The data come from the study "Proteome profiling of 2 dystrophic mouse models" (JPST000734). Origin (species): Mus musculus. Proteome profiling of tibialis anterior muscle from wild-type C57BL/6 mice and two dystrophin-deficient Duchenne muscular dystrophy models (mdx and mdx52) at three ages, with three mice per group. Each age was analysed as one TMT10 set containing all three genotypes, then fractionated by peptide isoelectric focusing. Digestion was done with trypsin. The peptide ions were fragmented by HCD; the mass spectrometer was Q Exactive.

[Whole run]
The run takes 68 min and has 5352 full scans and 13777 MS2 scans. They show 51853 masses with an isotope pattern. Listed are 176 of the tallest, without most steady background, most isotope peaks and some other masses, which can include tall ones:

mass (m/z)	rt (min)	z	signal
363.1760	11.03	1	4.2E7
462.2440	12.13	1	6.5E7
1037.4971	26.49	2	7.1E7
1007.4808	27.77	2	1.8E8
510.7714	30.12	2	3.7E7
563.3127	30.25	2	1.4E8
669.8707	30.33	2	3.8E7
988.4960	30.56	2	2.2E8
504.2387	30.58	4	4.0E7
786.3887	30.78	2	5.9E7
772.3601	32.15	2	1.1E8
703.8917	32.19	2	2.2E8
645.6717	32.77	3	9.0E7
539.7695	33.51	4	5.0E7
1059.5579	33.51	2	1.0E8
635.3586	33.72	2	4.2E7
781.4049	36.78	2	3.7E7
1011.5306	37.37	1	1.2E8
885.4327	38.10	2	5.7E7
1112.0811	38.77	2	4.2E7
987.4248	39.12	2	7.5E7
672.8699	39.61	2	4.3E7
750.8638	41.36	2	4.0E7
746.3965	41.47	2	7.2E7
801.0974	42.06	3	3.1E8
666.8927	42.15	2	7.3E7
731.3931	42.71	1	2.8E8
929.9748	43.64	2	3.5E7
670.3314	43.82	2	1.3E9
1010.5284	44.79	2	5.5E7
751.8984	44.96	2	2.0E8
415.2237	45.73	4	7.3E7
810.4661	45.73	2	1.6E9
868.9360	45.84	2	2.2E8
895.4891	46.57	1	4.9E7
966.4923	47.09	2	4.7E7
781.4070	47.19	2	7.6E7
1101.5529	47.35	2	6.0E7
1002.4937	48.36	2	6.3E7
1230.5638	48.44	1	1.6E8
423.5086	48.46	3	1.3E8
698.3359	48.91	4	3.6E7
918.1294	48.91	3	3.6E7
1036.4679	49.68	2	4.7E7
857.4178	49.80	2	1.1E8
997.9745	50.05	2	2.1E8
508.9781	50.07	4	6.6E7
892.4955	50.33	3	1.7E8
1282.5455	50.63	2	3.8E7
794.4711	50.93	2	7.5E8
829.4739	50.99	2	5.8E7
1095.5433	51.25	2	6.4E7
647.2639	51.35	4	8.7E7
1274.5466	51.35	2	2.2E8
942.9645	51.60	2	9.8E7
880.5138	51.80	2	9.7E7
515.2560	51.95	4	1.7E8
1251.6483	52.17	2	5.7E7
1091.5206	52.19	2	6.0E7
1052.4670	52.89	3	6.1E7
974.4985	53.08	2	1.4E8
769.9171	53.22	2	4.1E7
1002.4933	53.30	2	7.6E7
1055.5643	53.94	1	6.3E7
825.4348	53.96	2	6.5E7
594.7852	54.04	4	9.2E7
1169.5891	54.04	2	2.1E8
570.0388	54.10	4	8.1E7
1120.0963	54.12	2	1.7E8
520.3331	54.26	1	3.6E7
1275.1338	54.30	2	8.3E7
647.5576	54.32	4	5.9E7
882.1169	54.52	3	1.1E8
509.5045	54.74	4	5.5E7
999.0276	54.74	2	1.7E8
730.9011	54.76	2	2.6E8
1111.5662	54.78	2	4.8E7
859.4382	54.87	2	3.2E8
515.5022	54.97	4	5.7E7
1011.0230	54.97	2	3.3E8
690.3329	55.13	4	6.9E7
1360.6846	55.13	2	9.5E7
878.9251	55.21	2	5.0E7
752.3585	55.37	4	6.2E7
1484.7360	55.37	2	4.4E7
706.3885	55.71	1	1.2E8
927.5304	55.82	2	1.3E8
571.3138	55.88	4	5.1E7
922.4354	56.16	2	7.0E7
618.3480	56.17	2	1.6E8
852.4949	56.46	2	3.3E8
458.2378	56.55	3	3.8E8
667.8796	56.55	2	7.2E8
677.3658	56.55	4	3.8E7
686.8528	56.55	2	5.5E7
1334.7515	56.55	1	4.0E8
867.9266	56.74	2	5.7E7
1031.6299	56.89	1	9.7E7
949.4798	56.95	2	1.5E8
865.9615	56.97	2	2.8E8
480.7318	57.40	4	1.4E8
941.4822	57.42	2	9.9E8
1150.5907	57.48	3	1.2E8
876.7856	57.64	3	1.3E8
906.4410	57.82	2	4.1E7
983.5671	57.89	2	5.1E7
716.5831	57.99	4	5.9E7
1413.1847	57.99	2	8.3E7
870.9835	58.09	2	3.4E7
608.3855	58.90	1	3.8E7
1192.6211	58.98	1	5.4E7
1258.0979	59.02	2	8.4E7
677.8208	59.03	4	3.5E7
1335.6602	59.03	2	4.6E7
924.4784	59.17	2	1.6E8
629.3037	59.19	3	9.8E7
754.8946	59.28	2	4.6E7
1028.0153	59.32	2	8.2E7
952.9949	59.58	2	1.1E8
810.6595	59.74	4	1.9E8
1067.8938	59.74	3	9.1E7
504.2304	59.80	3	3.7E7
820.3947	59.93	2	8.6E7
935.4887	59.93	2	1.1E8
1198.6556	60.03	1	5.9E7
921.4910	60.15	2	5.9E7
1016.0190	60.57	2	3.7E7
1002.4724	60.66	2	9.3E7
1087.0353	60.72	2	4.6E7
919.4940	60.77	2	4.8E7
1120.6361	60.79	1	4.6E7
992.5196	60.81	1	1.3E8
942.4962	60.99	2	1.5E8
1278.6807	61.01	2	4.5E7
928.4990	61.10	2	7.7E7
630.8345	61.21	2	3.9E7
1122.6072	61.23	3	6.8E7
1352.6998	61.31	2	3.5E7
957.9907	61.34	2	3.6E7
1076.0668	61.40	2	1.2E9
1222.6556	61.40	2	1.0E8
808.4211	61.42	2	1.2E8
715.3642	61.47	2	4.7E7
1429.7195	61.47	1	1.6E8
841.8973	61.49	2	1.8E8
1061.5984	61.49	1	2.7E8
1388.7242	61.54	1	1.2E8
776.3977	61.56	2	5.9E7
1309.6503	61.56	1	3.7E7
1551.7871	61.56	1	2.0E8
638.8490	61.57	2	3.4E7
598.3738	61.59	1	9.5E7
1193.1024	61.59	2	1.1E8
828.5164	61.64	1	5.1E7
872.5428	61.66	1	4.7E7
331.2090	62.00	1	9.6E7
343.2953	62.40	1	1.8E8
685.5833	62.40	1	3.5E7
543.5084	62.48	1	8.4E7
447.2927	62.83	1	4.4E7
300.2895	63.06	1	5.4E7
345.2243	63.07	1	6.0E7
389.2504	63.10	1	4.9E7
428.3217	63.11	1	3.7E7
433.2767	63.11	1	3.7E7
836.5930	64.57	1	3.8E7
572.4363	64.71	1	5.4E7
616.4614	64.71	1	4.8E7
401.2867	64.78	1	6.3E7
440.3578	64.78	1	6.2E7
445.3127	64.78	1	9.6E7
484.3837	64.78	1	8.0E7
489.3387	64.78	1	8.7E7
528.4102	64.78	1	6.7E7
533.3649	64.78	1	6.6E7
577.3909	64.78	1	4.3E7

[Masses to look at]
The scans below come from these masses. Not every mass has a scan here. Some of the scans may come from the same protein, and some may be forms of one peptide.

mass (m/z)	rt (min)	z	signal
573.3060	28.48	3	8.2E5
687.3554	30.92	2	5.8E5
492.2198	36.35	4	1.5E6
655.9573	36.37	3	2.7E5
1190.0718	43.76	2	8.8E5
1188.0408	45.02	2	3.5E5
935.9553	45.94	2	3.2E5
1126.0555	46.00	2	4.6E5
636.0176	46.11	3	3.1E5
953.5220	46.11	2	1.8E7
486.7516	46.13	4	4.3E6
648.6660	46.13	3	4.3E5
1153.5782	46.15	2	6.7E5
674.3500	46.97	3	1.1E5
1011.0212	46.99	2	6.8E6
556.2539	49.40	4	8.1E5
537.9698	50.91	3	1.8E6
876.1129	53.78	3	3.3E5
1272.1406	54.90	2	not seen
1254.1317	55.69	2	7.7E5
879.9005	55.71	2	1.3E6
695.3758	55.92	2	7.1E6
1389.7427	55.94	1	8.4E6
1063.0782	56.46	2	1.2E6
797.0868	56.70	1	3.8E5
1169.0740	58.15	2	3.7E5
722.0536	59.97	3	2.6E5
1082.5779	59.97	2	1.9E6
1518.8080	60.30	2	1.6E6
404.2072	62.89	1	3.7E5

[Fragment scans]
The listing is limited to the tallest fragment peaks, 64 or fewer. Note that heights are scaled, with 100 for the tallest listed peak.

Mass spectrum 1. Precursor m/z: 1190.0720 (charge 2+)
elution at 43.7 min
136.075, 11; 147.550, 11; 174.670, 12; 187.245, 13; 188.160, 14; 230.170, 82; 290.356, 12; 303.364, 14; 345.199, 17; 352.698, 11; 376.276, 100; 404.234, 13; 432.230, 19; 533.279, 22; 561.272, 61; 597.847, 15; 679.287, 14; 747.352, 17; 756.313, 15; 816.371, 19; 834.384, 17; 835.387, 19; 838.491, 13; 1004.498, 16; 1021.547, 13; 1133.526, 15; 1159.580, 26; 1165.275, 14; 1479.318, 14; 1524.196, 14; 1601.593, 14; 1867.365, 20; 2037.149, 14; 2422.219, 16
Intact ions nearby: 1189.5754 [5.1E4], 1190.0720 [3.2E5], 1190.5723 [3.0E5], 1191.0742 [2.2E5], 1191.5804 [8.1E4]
Identified fragments: {"376.276": "y1 +K(tmt)", "1159.580": "y9", "345.199": "b1 +(tmt)-D", "432.230": "b2 +S", "561.272": "b3 +E", "747.352": "b4 +W", "834.384": "b5 +S", "1004.498": "b7 +LG", "1133.526": "b8 +E", "816.371": "b5-H2O", "404.234": "a2", "533.279": "a3", "230.170": "tag ion"}
Top candidate: (tmt)-DSEWSLGESPAGGEEQDK(tmt) (99%)
From: a variant or close relative of Myosin-binding protein C, slow-type (Mybpc1, Q6P6L5)

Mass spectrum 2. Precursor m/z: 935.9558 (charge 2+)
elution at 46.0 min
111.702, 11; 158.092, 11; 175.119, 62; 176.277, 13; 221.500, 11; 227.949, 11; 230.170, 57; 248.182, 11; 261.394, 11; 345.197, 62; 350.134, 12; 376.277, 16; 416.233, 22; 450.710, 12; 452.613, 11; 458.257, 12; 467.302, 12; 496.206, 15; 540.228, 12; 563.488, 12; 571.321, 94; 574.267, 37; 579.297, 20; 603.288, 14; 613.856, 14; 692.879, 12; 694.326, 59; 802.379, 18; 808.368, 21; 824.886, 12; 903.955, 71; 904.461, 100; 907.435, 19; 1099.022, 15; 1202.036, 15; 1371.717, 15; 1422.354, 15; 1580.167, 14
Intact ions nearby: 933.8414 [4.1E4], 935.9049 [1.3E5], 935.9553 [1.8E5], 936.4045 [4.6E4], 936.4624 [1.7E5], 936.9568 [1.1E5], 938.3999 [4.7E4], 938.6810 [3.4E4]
Identified fragments: {"175.119": "y1 +R", "345.197": "b1 +(tmt)-D", "416.233": "b2 +A", "579.297": "b3 +Y", "694.326": "b4 +D", "808.368": "b5 +N", "907.435": "b6 +V", "158.092": "y1-NH3", "571.321": "y5-CH4SO", "903.955": "precursor-CH4SO++", "350.134": "AYD internal", "230.170": "tag ion", "904.461": "precursor-CH4SO++ isotope"}
Top candidate: (tmt)-DAYDNVTLDM(ox)ELAR (99%)
From: Proline dehydrogenase 1, mitochondrial (Prodh, Q9WU79)

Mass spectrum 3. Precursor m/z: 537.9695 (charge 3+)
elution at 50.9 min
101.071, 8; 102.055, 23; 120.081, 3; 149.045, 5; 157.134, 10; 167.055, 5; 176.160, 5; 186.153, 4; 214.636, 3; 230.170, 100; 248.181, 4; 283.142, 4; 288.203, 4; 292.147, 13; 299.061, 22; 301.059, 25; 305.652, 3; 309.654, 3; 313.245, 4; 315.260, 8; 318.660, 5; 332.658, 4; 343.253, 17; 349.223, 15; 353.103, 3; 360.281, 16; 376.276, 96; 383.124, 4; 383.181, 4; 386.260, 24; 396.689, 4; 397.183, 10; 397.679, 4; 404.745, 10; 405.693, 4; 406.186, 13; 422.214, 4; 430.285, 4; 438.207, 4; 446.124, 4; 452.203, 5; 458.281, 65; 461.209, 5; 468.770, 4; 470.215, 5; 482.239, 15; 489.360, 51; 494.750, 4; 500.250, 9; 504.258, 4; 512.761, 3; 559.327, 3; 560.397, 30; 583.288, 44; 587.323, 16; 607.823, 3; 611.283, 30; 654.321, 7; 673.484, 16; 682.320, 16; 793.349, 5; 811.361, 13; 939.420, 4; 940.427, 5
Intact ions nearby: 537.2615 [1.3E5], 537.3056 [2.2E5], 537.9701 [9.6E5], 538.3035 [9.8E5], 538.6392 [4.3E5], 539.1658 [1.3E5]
Identified fragments: {"376.276": "y1 +K(tmt)", "489.360": "y2 +L", "560.397": "y3 +A", "673.484": "y4 +L", "343.253": "b1 +(tmt)-L", "458.281": "b2 +D", "611.283": "b3 +E(al)", "682.320": "b4 +A", "811.361": "b5 +E", "939.420": "b6 +Q", "793.349": "b5-H2O", "315.260": "a1", "430.285": "a2", "583.288": "a3", "654.321": "a4", "101.071": "Q immonium", "102.055": "E immonium", "230.170": "tag ion"}
Top candidate: (tmt)-LDEAEQLALK(tmt) and an aluminium ion in place of three protons (+23.958 Da), position not fixed by the fragments (45%) / (tmt)-LDEAEQIALK(tmt) and an aluminium ion in place of three protons (+23.958 Da), position not fixed by the fragments (45%)
Leucine and isoleucine cannot be told apart here.
From: Myosin-4 (Myh4, Q5SX39) (or a close relative)

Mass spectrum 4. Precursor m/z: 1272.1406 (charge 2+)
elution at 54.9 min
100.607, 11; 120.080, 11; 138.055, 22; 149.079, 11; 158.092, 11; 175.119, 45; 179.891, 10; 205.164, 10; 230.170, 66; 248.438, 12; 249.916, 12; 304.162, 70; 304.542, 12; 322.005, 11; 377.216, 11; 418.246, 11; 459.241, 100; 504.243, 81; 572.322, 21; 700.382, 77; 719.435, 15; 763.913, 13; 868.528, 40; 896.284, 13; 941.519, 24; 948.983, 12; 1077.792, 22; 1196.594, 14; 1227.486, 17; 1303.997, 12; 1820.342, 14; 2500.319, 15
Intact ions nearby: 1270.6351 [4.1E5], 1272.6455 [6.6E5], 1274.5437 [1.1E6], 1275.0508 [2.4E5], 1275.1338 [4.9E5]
Identified fragments: {"175.119": "y1 +R", "304.162": "y2 +E", "504.243": "y4 +AE", "459.241": "b2 +(tmt)-ND", "572.322": "b3 +L", "700.382": "b4 +Q", "941.519": "b6 +LQ", "158.092": "y1-NH3", "230.170": "tag ion"}
Top candidate: (tmt)-NDLQLQVQAESENLLDAEER (90%)
From: Myosin-3 (Myh3, P13541)

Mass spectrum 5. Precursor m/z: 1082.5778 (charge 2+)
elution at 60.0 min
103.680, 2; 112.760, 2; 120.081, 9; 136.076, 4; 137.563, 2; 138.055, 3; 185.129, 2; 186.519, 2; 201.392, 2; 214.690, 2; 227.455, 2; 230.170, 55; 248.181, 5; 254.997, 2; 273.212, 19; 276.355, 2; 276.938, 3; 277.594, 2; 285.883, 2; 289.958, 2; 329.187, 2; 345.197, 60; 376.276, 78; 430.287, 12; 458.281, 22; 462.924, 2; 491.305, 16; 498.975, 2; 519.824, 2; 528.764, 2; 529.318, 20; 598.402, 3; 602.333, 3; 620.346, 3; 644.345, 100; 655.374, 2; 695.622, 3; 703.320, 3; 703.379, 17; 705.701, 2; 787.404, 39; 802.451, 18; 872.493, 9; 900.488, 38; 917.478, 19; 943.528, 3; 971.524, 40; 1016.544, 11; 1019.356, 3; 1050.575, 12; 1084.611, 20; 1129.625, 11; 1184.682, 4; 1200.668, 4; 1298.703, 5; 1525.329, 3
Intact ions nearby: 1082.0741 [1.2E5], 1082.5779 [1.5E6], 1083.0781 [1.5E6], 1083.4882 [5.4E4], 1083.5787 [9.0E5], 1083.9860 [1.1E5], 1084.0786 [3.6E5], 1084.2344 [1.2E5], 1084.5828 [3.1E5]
Identified fragments: {"376.276": "y1 +K(tmt)", "491.305": "y2 +D", "620.346": "y3 +E", "345.197": "b1 +(tmt)-D", "458.281": "b2 +L", "529.318": "b3 +A", "644.345": "b4 +D", "787.404": "b5 +E(me)", "900.488": "b6 +L", "971.524": "b7 +A", "1084.611": "b8 +L", "1298.703": "b10 +VD", "602.333": "y3-H2O", "703.379": "y4-CH4SO", "802.451": "y5-CH4SO", "917.478": "y6-CH4SO", "1016.544": "y7-CH4SO", "1129.625": "y8-CH4SO", "1200.668": "y9-CH4SO", "430.287": "a2", "872.493": "a6", "943.528": "a7", "1050.575": "precursor-CH4SO++", "185.129": "LA internal", "230.170": "tag ion"}
Top candidate: (tmt)-DLADE(me)LALVDVM(ox)EDK(tmt) (90%)
From: L-lactate dehydrogenase A chain (Ldha, P06151)

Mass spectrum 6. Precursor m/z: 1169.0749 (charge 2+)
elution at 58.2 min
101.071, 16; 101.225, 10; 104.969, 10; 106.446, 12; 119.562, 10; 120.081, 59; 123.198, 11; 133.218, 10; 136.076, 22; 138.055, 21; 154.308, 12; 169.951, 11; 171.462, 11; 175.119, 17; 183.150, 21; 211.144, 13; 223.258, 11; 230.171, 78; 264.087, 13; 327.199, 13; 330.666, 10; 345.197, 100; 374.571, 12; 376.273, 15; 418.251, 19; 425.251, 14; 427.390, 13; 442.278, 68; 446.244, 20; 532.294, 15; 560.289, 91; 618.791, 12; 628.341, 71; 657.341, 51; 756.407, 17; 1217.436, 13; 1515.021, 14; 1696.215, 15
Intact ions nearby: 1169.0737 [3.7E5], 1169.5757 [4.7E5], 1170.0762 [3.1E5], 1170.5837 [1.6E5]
Identified fragments: {"175.119": "y1 +R", "442.278": "y4 +PLG", "628.341": "y6 +GE", "345.197": "b1 +(tmt)-D", "446.244": "b2 +T", "560.289": "b3 +N", "657.341": "b4 +P", "756.407": "b5 +V", "425.251": "y4-NH3", "418.251": "a2", "532.294": "a3", "183.150": "PL-CO internal", "211.144": "PL internal", "120.081": "F immonium", "230.171": "tag ion"}
Top candidate: (tmt)-DTNPVVFFDVC(cam)ADGEPLGR (90%)
From: E3 SUMO-protein ligase RanBP2 (Ranbp2, Q9ERU9)

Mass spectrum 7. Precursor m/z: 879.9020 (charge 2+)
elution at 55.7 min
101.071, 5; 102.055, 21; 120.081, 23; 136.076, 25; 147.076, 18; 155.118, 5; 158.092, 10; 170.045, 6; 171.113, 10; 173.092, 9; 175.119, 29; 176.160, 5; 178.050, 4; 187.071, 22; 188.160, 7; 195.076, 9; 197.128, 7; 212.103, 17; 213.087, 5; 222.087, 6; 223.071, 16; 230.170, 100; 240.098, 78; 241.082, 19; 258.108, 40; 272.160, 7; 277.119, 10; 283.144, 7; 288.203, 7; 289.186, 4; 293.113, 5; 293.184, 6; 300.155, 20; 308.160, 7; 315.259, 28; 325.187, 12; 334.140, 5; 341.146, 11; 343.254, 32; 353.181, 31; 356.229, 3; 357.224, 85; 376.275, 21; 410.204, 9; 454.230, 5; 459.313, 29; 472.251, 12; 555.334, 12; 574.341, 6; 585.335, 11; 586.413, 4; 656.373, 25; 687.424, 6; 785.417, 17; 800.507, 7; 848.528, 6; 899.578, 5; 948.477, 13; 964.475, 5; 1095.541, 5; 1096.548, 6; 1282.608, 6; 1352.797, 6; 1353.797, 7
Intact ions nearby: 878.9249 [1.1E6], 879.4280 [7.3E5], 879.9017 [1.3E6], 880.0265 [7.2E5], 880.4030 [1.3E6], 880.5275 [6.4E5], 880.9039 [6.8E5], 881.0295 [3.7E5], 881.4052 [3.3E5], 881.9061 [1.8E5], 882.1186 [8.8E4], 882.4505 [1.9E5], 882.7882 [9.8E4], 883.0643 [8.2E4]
Identified fragments: none made
Top candidate: unidentified

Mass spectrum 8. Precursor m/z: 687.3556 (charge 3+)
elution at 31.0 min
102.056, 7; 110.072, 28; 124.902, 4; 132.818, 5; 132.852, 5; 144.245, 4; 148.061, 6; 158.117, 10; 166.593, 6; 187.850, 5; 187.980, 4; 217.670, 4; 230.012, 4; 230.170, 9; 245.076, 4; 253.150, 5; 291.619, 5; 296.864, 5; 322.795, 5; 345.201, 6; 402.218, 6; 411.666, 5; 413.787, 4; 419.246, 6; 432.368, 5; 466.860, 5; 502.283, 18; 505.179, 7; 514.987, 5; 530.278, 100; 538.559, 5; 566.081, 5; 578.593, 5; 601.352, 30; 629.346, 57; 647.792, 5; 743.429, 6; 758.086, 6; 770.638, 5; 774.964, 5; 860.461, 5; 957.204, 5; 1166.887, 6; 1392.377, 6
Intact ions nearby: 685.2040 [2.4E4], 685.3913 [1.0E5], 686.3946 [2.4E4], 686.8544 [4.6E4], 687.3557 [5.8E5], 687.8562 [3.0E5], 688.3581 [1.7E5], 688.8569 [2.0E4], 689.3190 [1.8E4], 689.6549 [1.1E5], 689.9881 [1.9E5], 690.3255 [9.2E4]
Identified fragments: {"253.150": "y4++", "110.072": "H immonium", "230.170": "tag ion"}
Top candidate: (tmt)-RHTQNPSGSSHHSRSR (35%)

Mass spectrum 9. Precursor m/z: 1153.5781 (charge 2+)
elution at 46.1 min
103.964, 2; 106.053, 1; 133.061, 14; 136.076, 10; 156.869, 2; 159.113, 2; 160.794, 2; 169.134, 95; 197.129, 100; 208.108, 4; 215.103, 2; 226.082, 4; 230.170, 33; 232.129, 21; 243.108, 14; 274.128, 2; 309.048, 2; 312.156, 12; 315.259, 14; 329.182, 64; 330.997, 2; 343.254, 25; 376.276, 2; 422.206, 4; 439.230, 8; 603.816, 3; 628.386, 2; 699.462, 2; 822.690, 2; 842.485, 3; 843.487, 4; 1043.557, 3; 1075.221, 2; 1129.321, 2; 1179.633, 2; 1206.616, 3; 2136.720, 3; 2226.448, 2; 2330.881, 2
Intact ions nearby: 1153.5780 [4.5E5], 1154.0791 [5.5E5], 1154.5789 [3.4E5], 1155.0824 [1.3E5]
Identified fragments: {"133.061": "y1 +N", "232.129": "y2 +V", "329.182": "y3 +P", "343.254": "b1 +(tmt)-I", "628.386": "b4 +PST", "842.485": "b6 +VD", "1043.557": "b8 +SN", "1206.616": "b9 +Y", "215.103": "y2-NH3", "312.156": "y3-NH3", "439.230": "y4-H2O", "315.259": "a1", "136.076": "Y immonium", "230.170": "tag ion"}
Top candidate: (tmt)-IPSTVDSNYQQSSVNQPVN (90%)
From: Myotilin (Myot, Q9JIF9)

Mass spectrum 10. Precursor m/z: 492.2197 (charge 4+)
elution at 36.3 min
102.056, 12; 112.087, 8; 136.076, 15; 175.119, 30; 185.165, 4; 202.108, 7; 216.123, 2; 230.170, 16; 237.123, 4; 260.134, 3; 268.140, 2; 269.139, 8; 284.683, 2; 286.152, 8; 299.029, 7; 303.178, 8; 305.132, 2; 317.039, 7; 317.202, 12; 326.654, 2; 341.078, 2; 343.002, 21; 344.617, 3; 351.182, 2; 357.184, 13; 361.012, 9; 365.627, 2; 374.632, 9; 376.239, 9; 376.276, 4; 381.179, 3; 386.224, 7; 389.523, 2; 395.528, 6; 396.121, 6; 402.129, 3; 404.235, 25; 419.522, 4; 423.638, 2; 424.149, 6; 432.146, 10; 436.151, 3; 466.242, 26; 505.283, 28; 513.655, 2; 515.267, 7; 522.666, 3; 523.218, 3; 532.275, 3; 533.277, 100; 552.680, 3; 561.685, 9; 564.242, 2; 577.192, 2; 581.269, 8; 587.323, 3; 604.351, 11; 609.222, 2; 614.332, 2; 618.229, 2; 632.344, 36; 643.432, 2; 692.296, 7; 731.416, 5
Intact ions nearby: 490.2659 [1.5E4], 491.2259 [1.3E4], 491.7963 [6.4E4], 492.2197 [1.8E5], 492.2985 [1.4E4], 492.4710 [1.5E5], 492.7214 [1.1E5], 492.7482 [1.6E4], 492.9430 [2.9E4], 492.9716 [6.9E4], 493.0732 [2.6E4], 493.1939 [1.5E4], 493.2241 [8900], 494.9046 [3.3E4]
Identified fragments: {"175.119": "y1 +R", "303.178": "y2 +Q", "466.242": "y3 +Y", "581.269": "y4 +D", "374.632": "y5++ +E(ca)", "432.146": "y6++ +D", "561.685": "y9++ +SGD", "618.229": "y10++ +L", "317.202": "b1 +(tmt)-S", "404.235": "b2 +S", "533.277": "b3 +E", "632.344": "b4 +V", "731.416": "b5 +V", "286.152": "y2-NH3", "564.242": "y4-NH3", "365.627": "y5-H2O++", "552.680": "y9-H2O++", "609.222": "y10-H2O++", "386.224": "b2-H2O", "515.267": "b3-H2O", "614.332": "b4-H2O", "376.239": "a2", "505.283": "a3", "604.351": "a4", "102.056": "E immonium", "112.087": "R-NH3 immonium", "136.076": "Y immonium", "230.170": "tag ion"}
Top candidate: (tmt)-SSEVVLSGDDEDYQR with a calcium ion in place of two protons (+37.947 Da); the site is not settled (90%)
From: AHNAK nucleoprotein (Ahnak, E9Q616)

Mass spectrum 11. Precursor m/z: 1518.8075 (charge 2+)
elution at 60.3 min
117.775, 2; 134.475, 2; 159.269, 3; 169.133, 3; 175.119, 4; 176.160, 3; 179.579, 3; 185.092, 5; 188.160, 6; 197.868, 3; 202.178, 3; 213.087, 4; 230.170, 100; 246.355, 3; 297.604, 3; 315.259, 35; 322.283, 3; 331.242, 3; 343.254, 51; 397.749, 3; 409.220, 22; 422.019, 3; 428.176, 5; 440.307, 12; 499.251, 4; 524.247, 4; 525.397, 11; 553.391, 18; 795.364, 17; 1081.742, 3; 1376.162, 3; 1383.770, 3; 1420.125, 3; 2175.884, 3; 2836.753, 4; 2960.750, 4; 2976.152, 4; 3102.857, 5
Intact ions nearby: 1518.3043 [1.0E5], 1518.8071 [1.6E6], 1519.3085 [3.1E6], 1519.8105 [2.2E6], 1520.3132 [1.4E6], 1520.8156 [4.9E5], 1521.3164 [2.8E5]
Identified fragments: {"175.119": "y1 +R", "409.220": "y3 +YA", "524.247": "y4 +D", "795.364": "y7 +AAE", "343.254": "b1 +(tmt)-L", "440.307": "b2 +P", "553.391": "b3 +I", "315.259": "a1", "525.397": "a3", "185.092": "PD-CO internal", "213.087": "PD internal", "428.176": "PDSQ internal", "230.170": "tag ion"}
Top candidate: (tmt)-LPIPDSQVLTINPALPVEDAAEDYAR (90%)
From: 6-phosphogluconolactonase (Pgls, Q9CQ60)

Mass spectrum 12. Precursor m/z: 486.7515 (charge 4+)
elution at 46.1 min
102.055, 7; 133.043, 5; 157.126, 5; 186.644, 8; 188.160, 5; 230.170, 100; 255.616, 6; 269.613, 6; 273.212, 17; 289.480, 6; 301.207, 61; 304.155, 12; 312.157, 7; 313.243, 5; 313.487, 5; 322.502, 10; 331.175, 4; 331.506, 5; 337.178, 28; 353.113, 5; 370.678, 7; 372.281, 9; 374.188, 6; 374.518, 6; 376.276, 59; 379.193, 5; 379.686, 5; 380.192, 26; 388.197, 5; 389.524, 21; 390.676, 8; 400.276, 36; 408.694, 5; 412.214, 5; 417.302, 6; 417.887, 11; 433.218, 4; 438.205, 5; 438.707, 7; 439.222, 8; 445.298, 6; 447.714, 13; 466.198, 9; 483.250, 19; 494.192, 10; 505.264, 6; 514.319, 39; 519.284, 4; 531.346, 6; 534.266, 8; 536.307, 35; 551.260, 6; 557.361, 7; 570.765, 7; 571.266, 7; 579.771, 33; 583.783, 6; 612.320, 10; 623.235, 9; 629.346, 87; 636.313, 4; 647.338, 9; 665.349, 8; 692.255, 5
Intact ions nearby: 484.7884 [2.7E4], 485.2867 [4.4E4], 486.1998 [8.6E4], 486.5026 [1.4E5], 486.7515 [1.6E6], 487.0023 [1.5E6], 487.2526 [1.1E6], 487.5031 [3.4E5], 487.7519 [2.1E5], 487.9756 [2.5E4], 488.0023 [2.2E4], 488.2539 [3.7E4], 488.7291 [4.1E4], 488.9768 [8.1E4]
Identified fragments: {"376.276": "y1 +K(tmt)", "536.307": "y2 +C(cam)", "665.349": "y3 +E", "301.207": "b1 +(tmt)-A", "400.276": "b2 +V", "514.319": "b3 +N", "629.346": "b4 +D", "519.284": "y2-NH3", "647.338": "y3-H2O", "612.320": "b4-NH3", "273.212": "a1", "372.281": "a2", "102.055": "E immonium", "133.043": "C(cam) immonium", "230.170": "tag ion"}
Top candidate: (tmt)-AVNDLGTVEIEC(cam)K(tmt) + a calcium ion in place of two protons (+37.947 Da) (site open) (90%)
From: Myosin-binding protein C, slow-type (Mybpc1, Q6P6L5)

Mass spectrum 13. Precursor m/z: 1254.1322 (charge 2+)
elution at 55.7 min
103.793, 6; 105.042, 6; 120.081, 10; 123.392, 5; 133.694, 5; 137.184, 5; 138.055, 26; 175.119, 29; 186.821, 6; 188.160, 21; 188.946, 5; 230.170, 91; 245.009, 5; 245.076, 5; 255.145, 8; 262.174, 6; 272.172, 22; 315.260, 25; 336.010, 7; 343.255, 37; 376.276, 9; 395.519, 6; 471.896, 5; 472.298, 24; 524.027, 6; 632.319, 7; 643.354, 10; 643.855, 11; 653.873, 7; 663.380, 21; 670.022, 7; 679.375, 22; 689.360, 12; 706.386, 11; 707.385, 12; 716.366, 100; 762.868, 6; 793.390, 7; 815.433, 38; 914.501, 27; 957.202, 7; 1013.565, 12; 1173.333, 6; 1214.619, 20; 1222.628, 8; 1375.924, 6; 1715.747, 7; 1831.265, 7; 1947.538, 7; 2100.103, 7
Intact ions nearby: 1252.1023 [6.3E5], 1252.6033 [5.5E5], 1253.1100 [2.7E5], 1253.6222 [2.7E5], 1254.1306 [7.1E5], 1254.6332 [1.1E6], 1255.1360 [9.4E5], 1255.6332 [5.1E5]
Identified fragments: {"175.119": "y1 +R", "272.172": "y2 +P", "632.319": "y5 +TC(cam)V", "343.255": "b1 +(tmt)-I", "472.298": "b2 +E", "716.366": "b4 +ED", "815.433": "b5 +V", "914.501": "b6 +V", "1013.565": "b7 +V", "255.145": "y2-NH3", "1214.619": "y11-CH4SO", "315.260": "a1", "245.076": "ED internal", "230.170": "tag ion"}
Top candidate: (tmt)-IEEDVVVTDSGM(ox)ELLTC(cam)VPR (90%)
From: Xaa-Pro dipeptidase (Pepd, Q11136)

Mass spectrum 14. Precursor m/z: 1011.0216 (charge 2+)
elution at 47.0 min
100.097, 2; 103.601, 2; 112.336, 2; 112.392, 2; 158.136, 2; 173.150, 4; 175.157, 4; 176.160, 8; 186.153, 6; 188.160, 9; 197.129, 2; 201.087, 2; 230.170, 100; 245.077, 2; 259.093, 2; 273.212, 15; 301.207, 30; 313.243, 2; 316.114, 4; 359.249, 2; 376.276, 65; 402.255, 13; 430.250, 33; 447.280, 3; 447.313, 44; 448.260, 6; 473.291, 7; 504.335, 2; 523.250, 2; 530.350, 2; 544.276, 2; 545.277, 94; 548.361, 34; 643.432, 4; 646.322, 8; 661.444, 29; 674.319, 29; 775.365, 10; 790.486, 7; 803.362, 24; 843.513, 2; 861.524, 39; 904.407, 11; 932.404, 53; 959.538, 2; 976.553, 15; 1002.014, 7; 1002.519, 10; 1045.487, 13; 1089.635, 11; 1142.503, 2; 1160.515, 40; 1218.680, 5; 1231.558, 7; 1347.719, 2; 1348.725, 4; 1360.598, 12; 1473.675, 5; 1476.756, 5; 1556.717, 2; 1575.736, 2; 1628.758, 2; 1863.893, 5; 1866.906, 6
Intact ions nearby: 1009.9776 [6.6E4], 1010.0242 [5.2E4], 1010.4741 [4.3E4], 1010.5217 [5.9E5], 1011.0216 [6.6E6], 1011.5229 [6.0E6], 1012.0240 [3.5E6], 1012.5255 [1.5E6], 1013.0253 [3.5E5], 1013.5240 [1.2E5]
Identified fragments: {"376.276": "y1 +K(tmt)", "447.313": "y2 +A", "548.361": "y3 +T", "661.444": "y4 +L", "790.486": "y5 +E", "861.524": "y6 +A", "976.553": "y7 +N(deam)", "1089.635": "y8 +I", "1218.680": "y9 +E", "1347.719": "y10 +E", "1476.756": "y11 +E", "301.207": "b1 +(tmt)-A", "430.250": "b2 +E", "545.277": "b3 +D", "674.319": "b4 +E", "803.362": "b5 +E", "932.404": "b6 +E", "1045.487": "b7 +I", "1160.515": "b8 +N(deam)", "1231.558": "b9 +A", "1360.598": "b10 +E", "1473.675": "b11 +L", "359.249": "y1-NH3", "530.350": "y3-H2O", "643.432": "y4-H2O", "843.513": "y6-H2O", "1142.503": "b8-H2O", "1556.717": "b12-H2O", "273.212": "a1", "402.255": "a2", "646.322": "a4", "775.365": "a5", "904.407": "a6", "1002.014": "precursor-H2O++", "201.087": "AE internal", "245.077": "ED internal", "259.093": "EE internal", "316.114": "N(deam)AE internal", "230.170": "tag ion", "1002.519": "precursor-H2O++ isotope"}
Top candidate: (tmt)-AEDEEEIN(deam)AELTAK(tmt) (99%)
From: Myosin-4 (Myh4, Q5SX39) (or a close relative)

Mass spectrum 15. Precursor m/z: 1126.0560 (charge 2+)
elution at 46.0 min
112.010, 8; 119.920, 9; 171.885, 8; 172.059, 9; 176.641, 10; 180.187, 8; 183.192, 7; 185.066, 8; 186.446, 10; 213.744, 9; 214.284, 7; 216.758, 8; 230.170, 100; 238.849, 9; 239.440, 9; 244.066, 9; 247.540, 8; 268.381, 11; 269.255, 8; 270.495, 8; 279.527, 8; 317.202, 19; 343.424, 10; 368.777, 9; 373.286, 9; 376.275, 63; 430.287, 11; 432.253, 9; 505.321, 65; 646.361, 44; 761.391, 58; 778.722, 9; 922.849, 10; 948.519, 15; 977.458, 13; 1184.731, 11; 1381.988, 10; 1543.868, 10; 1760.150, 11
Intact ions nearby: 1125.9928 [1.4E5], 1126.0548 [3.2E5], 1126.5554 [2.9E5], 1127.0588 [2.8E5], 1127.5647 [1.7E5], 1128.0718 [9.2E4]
Identified fragments: {"376.275": "y1 +K(tmt)", "505.321": "y2 +E", "948.519": "y7", "317.202": "b1 +(tmt)-S", "430.287": "b2 +L", "646.361": "b4 +TD", "761.391": "b5 +D", "977.458": "b7 +SE", "230.170": "tag ion"}
Top candidate: (tmt)-SLTDDSEYYVTAGDEK(tmt) (99%)
From: Myosin-binding protein C, slow-type (Mybpc1, Q6P6L5)

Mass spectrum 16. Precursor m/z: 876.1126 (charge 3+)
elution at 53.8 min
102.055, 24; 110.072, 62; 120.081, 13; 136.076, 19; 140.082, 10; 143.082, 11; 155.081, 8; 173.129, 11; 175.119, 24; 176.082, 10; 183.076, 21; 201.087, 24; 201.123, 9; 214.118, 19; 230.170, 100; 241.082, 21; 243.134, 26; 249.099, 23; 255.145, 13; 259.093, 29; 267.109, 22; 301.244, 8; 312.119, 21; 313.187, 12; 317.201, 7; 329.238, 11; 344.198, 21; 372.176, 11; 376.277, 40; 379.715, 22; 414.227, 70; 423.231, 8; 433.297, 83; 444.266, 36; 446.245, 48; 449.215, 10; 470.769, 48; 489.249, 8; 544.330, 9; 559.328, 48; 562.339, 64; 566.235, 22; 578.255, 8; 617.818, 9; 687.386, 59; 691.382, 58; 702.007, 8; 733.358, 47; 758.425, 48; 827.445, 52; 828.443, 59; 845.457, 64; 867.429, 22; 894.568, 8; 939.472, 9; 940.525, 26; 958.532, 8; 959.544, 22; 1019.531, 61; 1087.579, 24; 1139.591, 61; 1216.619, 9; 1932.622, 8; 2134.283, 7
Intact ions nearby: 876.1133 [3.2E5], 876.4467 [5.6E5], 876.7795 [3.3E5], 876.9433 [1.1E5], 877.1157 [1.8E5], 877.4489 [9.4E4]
Identified fragments: {"376.277": "y1 +K(tmt)", "433.297": "y2 +G", "562.339": "y3 +E", "691.382": "y4 +E", "828.443": "y5 +H", "939.472": "y6 +E(-h2o)", "1139.591": "y8 +SL", "317.201": "b1 +(tmt)-S", "446.245": "b2 +E", "559.328": "b3 +L", "687.386": "b4 +Q", "758.425": "b5 +A", "845.457": "b6 +S", "958.532": "b7 +L", "1087.579": "b8 +E", "1216.619": "b9 +E", "544.330": "y3-H2O", "827.445": "b6-H2O", "940.525": "b7-H2O", "173.129": "SL-CO internal", "183.076": "EA-H2O internal", "201.087": "EA internal", "201.123": "SL internal", "241.082": "EE-H2O internal", "243.134": "EL internal", "249.099": "E(-h2o)H internal", "259.093": "EE internal", "267.109": "HE internal", "313.187": "LQA internal", "372.176": "LEE internal", "449.215": "SLE(-h2o)H internal", "102.055": "E immonium", "110.072": "H immonium", "230.170": "tag ion"}
Top candidate: (tmt)-SELQASLEEAEASLE(-h2o)HEEGK(tmt) (45%) / (tmt)-SELQASLEEAEAS(-h2o)LEHEEGK(tmt) (40%)
Localization is not certain.
From: Myosin-4 (Myh4, Q5SX39)

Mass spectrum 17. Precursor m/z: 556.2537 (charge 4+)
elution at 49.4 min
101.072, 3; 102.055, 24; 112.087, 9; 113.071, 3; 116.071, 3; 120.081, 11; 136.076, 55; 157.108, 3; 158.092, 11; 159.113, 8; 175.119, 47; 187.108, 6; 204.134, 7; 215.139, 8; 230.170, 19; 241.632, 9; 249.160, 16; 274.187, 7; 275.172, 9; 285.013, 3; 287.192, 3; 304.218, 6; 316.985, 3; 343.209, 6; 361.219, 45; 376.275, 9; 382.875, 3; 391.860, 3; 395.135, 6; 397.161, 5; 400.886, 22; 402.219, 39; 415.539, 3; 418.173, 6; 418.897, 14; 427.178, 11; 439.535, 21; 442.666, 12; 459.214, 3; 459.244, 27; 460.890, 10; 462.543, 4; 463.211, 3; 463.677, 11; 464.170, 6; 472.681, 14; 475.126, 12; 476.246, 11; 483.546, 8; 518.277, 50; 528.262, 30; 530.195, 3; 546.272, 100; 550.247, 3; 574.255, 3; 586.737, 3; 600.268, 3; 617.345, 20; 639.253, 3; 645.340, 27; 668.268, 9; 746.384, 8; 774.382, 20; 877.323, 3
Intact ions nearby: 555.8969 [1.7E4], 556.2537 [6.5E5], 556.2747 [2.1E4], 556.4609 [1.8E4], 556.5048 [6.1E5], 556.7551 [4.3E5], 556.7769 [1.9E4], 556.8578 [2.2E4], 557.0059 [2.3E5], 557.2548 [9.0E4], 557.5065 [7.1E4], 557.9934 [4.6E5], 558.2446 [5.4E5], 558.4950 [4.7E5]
Identified fragments: {"175.119": "y1 +R", "274.187": "y2 +V", "361.219": "y3 +S", "476.246": "y4 +D", "746.384": "y7 +AQA", "530.195": "y9++ +D(ca)C(cam)", "586.737": "y10++ +L", "668.268": "y11++ +Y", "287.192": "b1 +(tmt)-G", "402.219": "b2 +D", "459.244": "b3 +G", "546.272": "b4 +S", "645.340": "b5 +V", "774.382": "b6 +E", "157.108": "y1-H2O", "158.092": "y1-NH3", "343.209": "y3-H2O", "528.262": "b4-H2O", "518.277": "a4", "617.345": "a5", "159.113": "SV-CO internal", "187.108": "SV internal", "101.072": "Q immonium", "102.055": "E immonium", "112.087": "R-NH3 immonium", "136.076": "Y immonium", "230.170": "tag ion"}
Top candidate: (tmt)-GDGSVELYLDC(cam)AQADSVR, carrying a calcium ion in place of two protons (+37.947 Da) at an undetermined site (90%)
From: Thrombospondin-4 (Thbs4, Q9Z1T2)

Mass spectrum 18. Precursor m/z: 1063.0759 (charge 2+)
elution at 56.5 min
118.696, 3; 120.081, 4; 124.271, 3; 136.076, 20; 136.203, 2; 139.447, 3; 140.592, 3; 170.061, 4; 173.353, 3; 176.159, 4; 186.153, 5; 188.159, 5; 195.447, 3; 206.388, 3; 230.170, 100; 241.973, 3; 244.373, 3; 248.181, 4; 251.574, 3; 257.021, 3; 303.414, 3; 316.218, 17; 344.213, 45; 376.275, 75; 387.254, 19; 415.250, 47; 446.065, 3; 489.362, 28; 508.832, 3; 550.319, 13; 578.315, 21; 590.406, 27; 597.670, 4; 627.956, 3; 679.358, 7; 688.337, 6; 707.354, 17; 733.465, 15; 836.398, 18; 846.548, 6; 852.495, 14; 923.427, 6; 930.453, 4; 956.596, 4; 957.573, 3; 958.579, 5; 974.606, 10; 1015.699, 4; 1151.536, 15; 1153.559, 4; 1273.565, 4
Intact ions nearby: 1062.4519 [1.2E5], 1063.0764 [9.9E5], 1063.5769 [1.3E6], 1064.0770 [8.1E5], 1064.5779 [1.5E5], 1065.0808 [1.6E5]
Identified fragments: {"376.275": "y1 +K(tmt)", "489.362": "y2 +L", "590.406": "y3 +T", "733.465": "y4 +E(me)", "846.548": "y5 +L", "974.606": "y6 +Q", "344.213": "b1 +(tmt)-N", "415.250": "b2 +A", "578.315": "b3 +Y", "707.354": "b4 +E", "836.398": "b5 +E", "923.427": "b6 +S", "1151.536": "b8 +LD", "956.596": "y6-H2O", "957.573": "y6-NH3", "316.218": "a1", "387.254": "a2", "550.319": "a3", "679.358": "a4", "136.076": "Y immonium", "230.170": "tag ion"}
Top candidate: (tmt)-NAYEESLDQLE(me)TLK(tmt) (90%)
From: Myosin-4 (Myh4, Q5SX39) (or a close relative)

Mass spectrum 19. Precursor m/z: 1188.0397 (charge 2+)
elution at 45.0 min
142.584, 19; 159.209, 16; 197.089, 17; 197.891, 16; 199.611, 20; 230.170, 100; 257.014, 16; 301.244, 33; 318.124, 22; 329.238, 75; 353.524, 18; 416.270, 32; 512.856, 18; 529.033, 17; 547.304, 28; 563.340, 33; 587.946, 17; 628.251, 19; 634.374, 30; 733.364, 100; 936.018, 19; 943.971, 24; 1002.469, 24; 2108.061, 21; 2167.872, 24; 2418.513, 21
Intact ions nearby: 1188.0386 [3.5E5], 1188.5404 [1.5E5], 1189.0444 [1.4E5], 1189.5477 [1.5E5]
Identified fragments: {"547.304": "y4", "733.364": "y6 +GE", "329.238": "b1 +(tmt)-V", "416.270": "b2 +S", "563.340": "b3 +F", "634.374": "b4 +A", "318.124": "y2-NH3", "1002.469": "y9-CH4SO", "301.244": "a1", "230.170": "tag ion"}
Top candidate: (tmt)-VSFASTDEQDAM(ox)DGELVC(cam)R (90%)
From: Exportin-7 (Xpo7, Q9EPK7)

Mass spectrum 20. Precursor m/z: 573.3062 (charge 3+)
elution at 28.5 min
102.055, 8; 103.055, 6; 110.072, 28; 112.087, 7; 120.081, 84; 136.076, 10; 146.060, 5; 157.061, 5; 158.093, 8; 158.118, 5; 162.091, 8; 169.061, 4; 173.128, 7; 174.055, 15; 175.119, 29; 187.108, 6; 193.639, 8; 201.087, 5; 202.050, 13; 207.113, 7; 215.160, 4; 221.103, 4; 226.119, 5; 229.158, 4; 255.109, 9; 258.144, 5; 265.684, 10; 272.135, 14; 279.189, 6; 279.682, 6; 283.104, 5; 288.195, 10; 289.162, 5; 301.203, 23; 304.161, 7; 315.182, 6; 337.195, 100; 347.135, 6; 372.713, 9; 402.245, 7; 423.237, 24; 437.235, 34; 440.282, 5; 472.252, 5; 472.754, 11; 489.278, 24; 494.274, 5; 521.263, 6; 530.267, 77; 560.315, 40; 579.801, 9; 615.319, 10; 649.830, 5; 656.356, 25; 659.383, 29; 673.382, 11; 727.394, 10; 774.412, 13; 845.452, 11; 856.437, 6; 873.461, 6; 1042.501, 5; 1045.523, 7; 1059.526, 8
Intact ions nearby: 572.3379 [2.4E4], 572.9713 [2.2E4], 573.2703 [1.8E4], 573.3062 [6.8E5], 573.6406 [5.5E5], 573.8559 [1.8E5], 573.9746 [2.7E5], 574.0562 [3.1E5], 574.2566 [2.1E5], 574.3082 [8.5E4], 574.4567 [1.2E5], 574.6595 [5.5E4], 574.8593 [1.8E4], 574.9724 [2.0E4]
Identified fragments: {"175.119": "y1 +R", "673.382": "y6", "337.195": "y6++", "372.713": "y7++ +A", "873.461": "y8 +E", "437.235": "y8++", "1045.523": "y10 +GD", "845.452": "b7", "158.093": "y1-NH3", "656.356": "y6-NH3", "727.394": "y7-NH3", "856.437": "y8-NH3", "102.055": "E immonium", "112.087": "R-NH3 immonium"}
Top candidate: (tmt)-SLGVSGDEARTSPGR (65%)
From: Inactive phospholipase C-like protein 2 (Plcl2, Q8K394), if the peptide is right

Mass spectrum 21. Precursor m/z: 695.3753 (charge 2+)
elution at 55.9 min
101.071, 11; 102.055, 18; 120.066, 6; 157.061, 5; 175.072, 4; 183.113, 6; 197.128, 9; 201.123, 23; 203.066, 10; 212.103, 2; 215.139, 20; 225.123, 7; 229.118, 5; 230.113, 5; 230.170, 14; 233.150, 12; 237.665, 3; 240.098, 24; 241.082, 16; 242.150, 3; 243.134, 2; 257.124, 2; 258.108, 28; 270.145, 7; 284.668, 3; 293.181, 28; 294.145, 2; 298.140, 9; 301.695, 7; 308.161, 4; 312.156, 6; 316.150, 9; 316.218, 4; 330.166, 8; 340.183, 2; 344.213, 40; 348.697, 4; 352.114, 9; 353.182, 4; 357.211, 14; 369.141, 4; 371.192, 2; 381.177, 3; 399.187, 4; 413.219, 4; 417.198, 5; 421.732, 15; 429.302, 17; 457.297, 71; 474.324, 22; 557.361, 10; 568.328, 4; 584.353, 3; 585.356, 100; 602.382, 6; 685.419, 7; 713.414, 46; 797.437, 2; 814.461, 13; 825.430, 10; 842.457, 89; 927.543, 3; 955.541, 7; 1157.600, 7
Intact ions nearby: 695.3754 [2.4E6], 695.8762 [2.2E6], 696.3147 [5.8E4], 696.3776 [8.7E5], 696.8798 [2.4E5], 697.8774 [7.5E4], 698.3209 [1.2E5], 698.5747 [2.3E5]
Identified fragments: {"120.066": "y1 +T", "233.150": "y2 +L", "344.213": "b1 +(tmt)-N", "457.297": "b2 +L", "585.356": "b3 +Q", "713.414": "b4 +Q", "842.457": "b5 +E", "955.541": "b6 +I", "1157.600": "b8 +SD", "102.055": "y1-H2O", "215.139": "y2-H2O", "330.166": "y3-H2O", "417.198": "y4-H2O", "568.328": "b3-NH3", "825.430": "b5-NH3", "316.218": "a1", "429.302": "a2", "557.361": "a3", "685.419": "a4", "814.461": "a5", "927.543": "a6", "175.072": "SD-CO internal", "183.113": "IS-H2O internal", "201.123": "IS internal", "203.066": "SD internal", "225.123": "EI-H2O internal", "229.118": "DL internal", "230.113": "QE-CO internal", "240.098": "QE-H2O internal", "242.150": "LQ internal", "243.134": "EI internal", "257.124": "QQ internal", "258.108": "QE internal", "298.140": "ISD-H2O internal", "316.150": "ISD internal", "353.182": "QEI-H2O internal", "371.192": "QEI internal", "101.071": "Q immonium", "230.170": "tag ion"}
Top candidate: (tmt)-NLQQEISDLT (99%)
From: Myosin-4 (Myh4, Q5SX39) (or a close relative)

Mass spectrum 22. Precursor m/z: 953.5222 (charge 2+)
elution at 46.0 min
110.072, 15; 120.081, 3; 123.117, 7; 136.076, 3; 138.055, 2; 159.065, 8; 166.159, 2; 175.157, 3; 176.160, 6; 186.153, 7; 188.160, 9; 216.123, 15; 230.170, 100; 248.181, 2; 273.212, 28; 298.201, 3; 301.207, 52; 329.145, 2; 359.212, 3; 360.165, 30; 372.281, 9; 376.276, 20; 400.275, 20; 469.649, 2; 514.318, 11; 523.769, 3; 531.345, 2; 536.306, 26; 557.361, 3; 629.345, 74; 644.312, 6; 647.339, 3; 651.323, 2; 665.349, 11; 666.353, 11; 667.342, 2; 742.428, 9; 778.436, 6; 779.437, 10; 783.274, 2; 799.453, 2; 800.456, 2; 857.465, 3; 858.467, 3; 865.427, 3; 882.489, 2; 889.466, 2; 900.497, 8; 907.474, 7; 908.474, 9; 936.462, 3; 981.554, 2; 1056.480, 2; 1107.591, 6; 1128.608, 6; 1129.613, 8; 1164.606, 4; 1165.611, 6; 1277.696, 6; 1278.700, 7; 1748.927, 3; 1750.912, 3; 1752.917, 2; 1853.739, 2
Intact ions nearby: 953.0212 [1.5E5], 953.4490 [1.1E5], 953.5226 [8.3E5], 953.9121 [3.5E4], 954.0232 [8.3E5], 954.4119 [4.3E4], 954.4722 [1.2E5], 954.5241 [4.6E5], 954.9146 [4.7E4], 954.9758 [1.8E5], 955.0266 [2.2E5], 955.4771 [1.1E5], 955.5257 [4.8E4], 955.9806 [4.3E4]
Relative to scan 12, the neutral mass is about 37.95 Da lighter. The peaks in common include that scan's b1, b2, b3, b4, y1, y2 and y3.
Identified fragments: {"376.276": "y1 +K(tmt)", "536.306": "y2 +C(cam)", "665.349": "y3 +E", "778.436": "y4 +I", "907.474": "y5 +E", "1107.591": "y7 +TV", "1164.606": "y8 +G", "1277.696": "y9 +L", "301.207": "b1 +(tmt)-A", "400.275": "b2 +V", "514.318": "b3 +N", "629.345": "b4 +D", "742.428": "b5 +L", "799.453": "b6 +G", "900.497": "b7 +T", "1128.608": "b9 +VE", "647.339": "y3-H2O", "889.466": "y5-H2O", "882.489": "b7-H2O", "981.554": "b8-H2O", "273.212": "a1", "372.281": "a2", "329.145": "VND internal", "230.170": "tag ion", "1278.700": "y9 isotope"}
Top candidate: (tmt)-AVNDLGTVEIEC(cam)K(tmt) (99%)
From: Myosin-binding protein C, slow-type (Mybpc1, Q6P6L5)

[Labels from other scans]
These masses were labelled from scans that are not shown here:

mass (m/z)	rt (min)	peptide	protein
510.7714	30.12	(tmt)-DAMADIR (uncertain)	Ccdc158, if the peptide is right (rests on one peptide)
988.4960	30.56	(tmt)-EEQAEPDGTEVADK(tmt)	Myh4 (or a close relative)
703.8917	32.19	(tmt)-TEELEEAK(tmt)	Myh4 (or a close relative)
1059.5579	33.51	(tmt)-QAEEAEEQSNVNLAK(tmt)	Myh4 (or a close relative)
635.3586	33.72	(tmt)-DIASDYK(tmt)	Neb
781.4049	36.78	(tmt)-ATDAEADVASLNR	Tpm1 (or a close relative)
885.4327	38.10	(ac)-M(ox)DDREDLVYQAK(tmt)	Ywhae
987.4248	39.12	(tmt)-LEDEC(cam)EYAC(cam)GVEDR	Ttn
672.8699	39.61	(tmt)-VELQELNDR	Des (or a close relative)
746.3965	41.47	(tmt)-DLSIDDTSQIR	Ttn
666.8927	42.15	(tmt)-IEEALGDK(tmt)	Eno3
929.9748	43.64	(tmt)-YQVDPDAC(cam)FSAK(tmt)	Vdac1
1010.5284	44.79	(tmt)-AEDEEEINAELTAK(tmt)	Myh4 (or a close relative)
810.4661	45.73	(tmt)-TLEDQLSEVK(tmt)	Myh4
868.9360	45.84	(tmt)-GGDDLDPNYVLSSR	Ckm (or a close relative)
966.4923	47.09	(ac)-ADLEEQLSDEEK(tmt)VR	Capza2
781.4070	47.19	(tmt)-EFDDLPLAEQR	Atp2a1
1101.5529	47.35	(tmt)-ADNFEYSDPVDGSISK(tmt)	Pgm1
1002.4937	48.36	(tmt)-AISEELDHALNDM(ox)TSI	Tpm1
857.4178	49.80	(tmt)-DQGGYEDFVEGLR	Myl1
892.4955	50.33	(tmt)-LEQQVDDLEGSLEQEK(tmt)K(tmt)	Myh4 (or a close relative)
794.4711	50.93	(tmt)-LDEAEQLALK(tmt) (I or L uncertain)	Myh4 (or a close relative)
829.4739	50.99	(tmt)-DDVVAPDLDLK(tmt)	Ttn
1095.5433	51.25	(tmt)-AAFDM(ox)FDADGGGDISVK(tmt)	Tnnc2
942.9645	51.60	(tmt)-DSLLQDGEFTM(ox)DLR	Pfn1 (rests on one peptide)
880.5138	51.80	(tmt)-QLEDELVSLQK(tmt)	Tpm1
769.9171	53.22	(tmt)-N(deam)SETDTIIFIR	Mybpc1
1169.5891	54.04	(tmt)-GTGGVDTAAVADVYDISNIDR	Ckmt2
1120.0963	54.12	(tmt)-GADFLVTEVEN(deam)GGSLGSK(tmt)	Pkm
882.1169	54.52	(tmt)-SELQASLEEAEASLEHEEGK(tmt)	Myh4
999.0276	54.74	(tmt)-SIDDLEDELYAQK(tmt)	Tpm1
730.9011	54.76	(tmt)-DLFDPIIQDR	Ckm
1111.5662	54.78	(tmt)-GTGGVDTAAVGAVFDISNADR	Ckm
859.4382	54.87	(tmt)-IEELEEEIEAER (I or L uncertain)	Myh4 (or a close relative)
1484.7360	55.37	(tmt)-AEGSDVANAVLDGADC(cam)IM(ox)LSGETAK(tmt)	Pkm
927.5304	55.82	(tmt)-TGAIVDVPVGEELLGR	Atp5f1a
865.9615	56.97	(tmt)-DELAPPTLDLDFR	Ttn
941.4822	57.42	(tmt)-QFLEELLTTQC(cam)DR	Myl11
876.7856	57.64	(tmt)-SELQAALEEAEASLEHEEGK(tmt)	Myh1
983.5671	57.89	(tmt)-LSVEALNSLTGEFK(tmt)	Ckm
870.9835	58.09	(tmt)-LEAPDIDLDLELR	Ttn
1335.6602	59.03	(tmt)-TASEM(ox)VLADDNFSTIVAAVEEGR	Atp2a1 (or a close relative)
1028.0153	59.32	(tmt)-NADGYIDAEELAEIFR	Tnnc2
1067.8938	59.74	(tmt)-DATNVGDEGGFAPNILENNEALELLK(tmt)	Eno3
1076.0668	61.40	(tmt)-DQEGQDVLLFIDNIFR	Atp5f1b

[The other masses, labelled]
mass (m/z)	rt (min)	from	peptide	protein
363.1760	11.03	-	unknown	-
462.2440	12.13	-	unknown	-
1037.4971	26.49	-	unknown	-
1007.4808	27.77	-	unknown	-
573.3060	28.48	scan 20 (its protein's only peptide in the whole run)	(tmt)-SLGVSGDEARTSPGR (uncertain)	Plcl2, if the peptide is right (rests on one peptide)
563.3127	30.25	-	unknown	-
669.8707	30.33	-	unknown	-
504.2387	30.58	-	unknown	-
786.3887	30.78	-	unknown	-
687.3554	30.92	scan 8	(tmt)-RHTQNPSGSSHHSRSR (only a guess)	-
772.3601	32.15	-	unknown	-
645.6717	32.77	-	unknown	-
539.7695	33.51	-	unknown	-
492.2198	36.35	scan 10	(tmt)-SSEVVLSGDDEDYQR with a calcium ion in place of two protons (+37.947 Da) (unlocalised)	Ahnak
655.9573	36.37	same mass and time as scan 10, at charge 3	(tmt)-SSEVVLSGDDEDYQR, carrying a calcium ion in place of two protons (+37.947 Da) at an undetermined site	Ahnak
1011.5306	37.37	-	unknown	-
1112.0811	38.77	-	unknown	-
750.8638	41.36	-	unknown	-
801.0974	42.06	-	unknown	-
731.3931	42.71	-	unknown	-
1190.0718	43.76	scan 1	(tmt)-DSEWSLGESPAGGEEQDK(tmt)	a variant or close relative of Mybpc1
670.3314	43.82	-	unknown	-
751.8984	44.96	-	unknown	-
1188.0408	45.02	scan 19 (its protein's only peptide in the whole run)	(tmt)-VSFASTDEQDAM(ox)DGELVC(cam)R	Xpo7 (rests on one peptide)
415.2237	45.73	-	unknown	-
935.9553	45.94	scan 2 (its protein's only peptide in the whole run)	(tmt)-DAYDNVTLDM(ox)ELAR	Prodh (rests on one peptide)
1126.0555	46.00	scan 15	(tmt)-SLTDDSEYYVTAGDEK(tmt)	Mybpc1
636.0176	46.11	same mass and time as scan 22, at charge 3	(tmt)-AVNDLGTVEIEC(cam)K(tmt)	Mybpc1
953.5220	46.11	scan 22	(tmt)-AVNDLGTVEIEC(cam)K(tmt)	Mybpc1
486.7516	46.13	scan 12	(tmt)-AVNDLGTVEIEC(cam)K(tmt) + a calcium ion in place of two protons (+37.947 Da) (site open)	Mybpc1
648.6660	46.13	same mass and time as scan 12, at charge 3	(tmt)-AVNDLGTVEIEC(cam)K(tmt) with a calcium ion in place of two protons (+37.947 Da); the site is not settled	Mybpc1
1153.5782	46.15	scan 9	(tmt)-IPSTVDSNYQQSSVNQPVN	Myot
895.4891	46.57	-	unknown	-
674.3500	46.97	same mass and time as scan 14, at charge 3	(tmt)-AEDEEEIN(deam)AELTAK(tmt)	Myh4 (or a close relative)
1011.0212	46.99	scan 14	(tmt)-AEDEEEIN(deam)AELTAK(tmt)	Myh4 (or a close relative)
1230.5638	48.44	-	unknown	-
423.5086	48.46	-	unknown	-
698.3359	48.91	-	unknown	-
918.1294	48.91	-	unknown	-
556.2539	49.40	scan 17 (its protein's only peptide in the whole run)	(tmt)-GDGSVELYLDC(cam)AQADSVR with a calcium ion in place of two protons (+37.947 Da) (unlocalised)	Thbs4 (rests on one peptide)
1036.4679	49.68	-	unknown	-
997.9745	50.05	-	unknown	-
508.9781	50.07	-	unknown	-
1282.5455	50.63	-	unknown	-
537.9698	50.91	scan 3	(tmt)-LDEAEQLALK(tmt) and an aluminium ion in place of three protons (+23.958 Da), position not fixed by the fragments (I or L uncertain)	Myh4 (or a close relative)
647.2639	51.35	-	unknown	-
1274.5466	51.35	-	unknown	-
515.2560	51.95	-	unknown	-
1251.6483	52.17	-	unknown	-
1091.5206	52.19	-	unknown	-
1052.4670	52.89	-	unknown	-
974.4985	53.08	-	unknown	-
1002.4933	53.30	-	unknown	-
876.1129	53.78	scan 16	(tmt)-SELQASLEEAEASLE(-h2o)HEEGK(tmt) (site uncertain)	Myh4
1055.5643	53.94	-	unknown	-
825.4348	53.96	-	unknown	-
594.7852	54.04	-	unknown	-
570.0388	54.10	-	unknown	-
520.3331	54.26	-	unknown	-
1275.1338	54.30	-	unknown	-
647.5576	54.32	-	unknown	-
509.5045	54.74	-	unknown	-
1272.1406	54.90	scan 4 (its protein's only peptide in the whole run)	(tmt)-NDLQLQVQAESENLLDAEER	Myh3 (rests on one peptide)
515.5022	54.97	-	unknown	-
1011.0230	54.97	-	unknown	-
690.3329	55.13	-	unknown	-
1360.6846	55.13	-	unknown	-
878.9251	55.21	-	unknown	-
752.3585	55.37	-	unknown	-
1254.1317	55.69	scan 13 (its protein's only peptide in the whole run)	(tmt)-IEEDVVVTDSGM(ox)ELLTC(cam)VPR	Pepd (rests on one peptide)
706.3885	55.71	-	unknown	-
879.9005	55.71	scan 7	unknown	-
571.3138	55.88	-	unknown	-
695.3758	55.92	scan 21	(tmt)-NLQQEISDLT	Myh4 (or a close relative)
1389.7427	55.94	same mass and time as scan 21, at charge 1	(tmt)-NLQQEISDLT	Myh4 (or a close relative)
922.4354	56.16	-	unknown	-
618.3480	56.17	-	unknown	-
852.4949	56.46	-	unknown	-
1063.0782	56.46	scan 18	(tmt)-NAYEESLDQLE(me)TLK(tmt)	Myh4 (or a close relative)
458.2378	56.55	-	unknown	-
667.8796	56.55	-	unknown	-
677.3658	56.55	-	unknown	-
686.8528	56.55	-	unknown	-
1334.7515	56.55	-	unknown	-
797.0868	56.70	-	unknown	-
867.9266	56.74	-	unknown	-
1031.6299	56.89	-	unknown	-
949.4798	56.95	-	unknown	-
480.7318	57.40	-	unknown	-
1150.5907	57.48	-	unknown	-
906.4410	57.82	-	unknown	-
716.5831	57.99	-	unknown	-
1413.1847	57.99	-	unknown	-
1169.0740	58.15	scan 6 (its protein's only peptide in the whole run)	(tmt)-DTNPVVFFDVC(cam)ADGEPLGR	Ranbp2 (rests on one peptide)
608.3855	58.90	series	likely a PEG-type polymer or detergent, in a series 44.026 Da apart in neutral mass	-
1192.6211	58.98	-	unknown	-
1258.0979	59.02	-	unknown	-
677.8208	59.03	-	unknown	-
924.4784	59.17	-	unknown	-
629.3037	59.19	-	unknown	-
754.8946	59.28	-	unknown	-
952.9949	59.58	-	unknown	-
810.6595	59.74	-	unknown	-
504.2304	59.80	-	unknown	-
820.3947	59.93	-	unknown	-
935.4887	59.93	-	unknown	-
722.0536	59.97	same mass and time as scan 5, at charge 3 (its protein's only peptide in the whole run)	(tmt)-DLADE(me)LALVDVM(ox)EDK(tmt)	Ldha (rests on one peptide)
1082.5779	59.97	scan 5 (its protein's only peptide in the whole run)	(tmt)-DLADE(me)LALVDVM(ox)EDK(tmt)	Ldha (rests on one peptide)
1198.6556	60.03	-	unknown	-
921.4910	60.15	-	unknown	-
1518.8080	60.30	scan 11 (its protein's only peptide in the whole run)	(tmt)-LPIPDSQVLTINPALPVEDAAEDYAR	Pgls (rests on one peptide)
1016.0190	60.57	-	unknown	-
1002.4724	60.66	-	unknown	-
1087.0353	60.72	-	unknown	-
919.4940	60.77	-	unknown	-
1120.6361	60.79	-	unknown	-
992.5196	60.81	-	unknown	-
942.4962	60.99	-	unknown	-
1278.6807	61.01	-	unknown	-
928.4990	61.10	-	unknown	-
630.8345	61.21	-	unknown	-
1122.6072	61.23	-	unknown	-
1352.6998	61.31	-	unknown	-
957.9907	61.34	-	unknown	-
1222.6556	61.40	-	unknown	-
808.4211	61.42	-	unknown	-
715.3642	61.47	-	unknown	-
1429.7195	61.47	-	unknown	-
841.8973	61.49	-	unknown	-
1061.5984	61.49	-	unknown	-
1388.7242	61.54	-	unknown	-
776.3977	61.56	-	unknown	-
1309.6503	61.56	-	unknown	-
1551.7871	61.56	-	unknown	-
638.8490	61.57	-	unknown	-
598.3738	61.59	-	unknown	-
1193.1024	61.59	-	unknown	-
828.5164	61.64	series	likely a PEG-type polymer or detergent, in a series 44.026 Da apart in neutral mass	-
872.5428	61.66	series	likely a PEG-type polymer or detergent, in a series 44.026 Da apart in neutral mass	-
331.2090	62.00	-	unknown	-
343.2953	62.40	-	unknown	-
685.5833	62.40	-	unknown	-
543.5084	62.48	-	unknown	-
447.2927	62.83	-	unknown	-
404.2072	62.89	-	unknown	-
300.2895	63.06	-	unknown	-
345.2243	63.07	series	likely a PEG-type polymer or detergent, in a series 44.026 Da apart in neutral mass	-
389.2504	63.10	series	likely a PEG-type polymer or detergent, in a series 44.026 Da apart in neutral mass	-
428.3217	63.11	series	likely a PEG-type polymer or detergent, in a series 44.026 Da apart in neutral mass	-
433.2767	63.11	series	likely a PEG-type polymer or detergent, in a series 44.026 Da apart in neutral mass	-
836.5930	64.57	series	likely a PEG-type polymer or detergent, in a series 44.026 Da apart in neutral mass	-
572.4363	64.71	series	likely a PEG-type polymer or detergent, in a series 44.026 Da apart in neutral mass	-
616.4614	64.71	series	likely a PEG-type polymer or detergent, in a series 44.026 Da apart in neutral mass	-
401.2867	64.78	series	likely a PEG-type polymer or detergent, in a series 44.026 Da apart in neutral mass	-
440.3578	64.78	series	likely a PEG-type polymer or detergent, in a series 44.026 Da apart in neutral mass	-
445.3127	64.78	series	likely a PEG-type polymer or detergent, in a series 44.026 Da apart in neutral mass	-
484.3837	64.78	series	likely a PEG-type polymer or detergent, in a series 44.026 Da apart in neutral mass	-
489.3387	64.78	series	likely a PEG-type polymer or detergent, in a series 44.026 Da apart in neutral mass	-
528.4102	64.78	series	likely a PEG-type polymer or detergent, in a series 44.026 Da apart in neutral mass	-
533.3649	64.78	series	likely a PEG-type polymer or detergent, in a series 44.026 Da apart in neutral mass	-
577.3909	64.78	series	likely a PEG-type polymer or detergent, in a series 44.026 Da apart in neutral mass	-

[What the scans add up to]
- Scans 1, 12, 15 and 22: 3 peptides of Myosin-binding protein C, slow-type (Mybpc1, Q6P6L5) or of its close relatives.
- Scans 3, 14, 16, 18 and 21: 5 peptides of Myosin-4 (Myh4, Q5SX39). These scans cover residues 930-943, 1490-1503, 1508-1517, 1542-1561 and 1801-1810 of its 1939 residues. 4 of the peptides could also come from a close relative.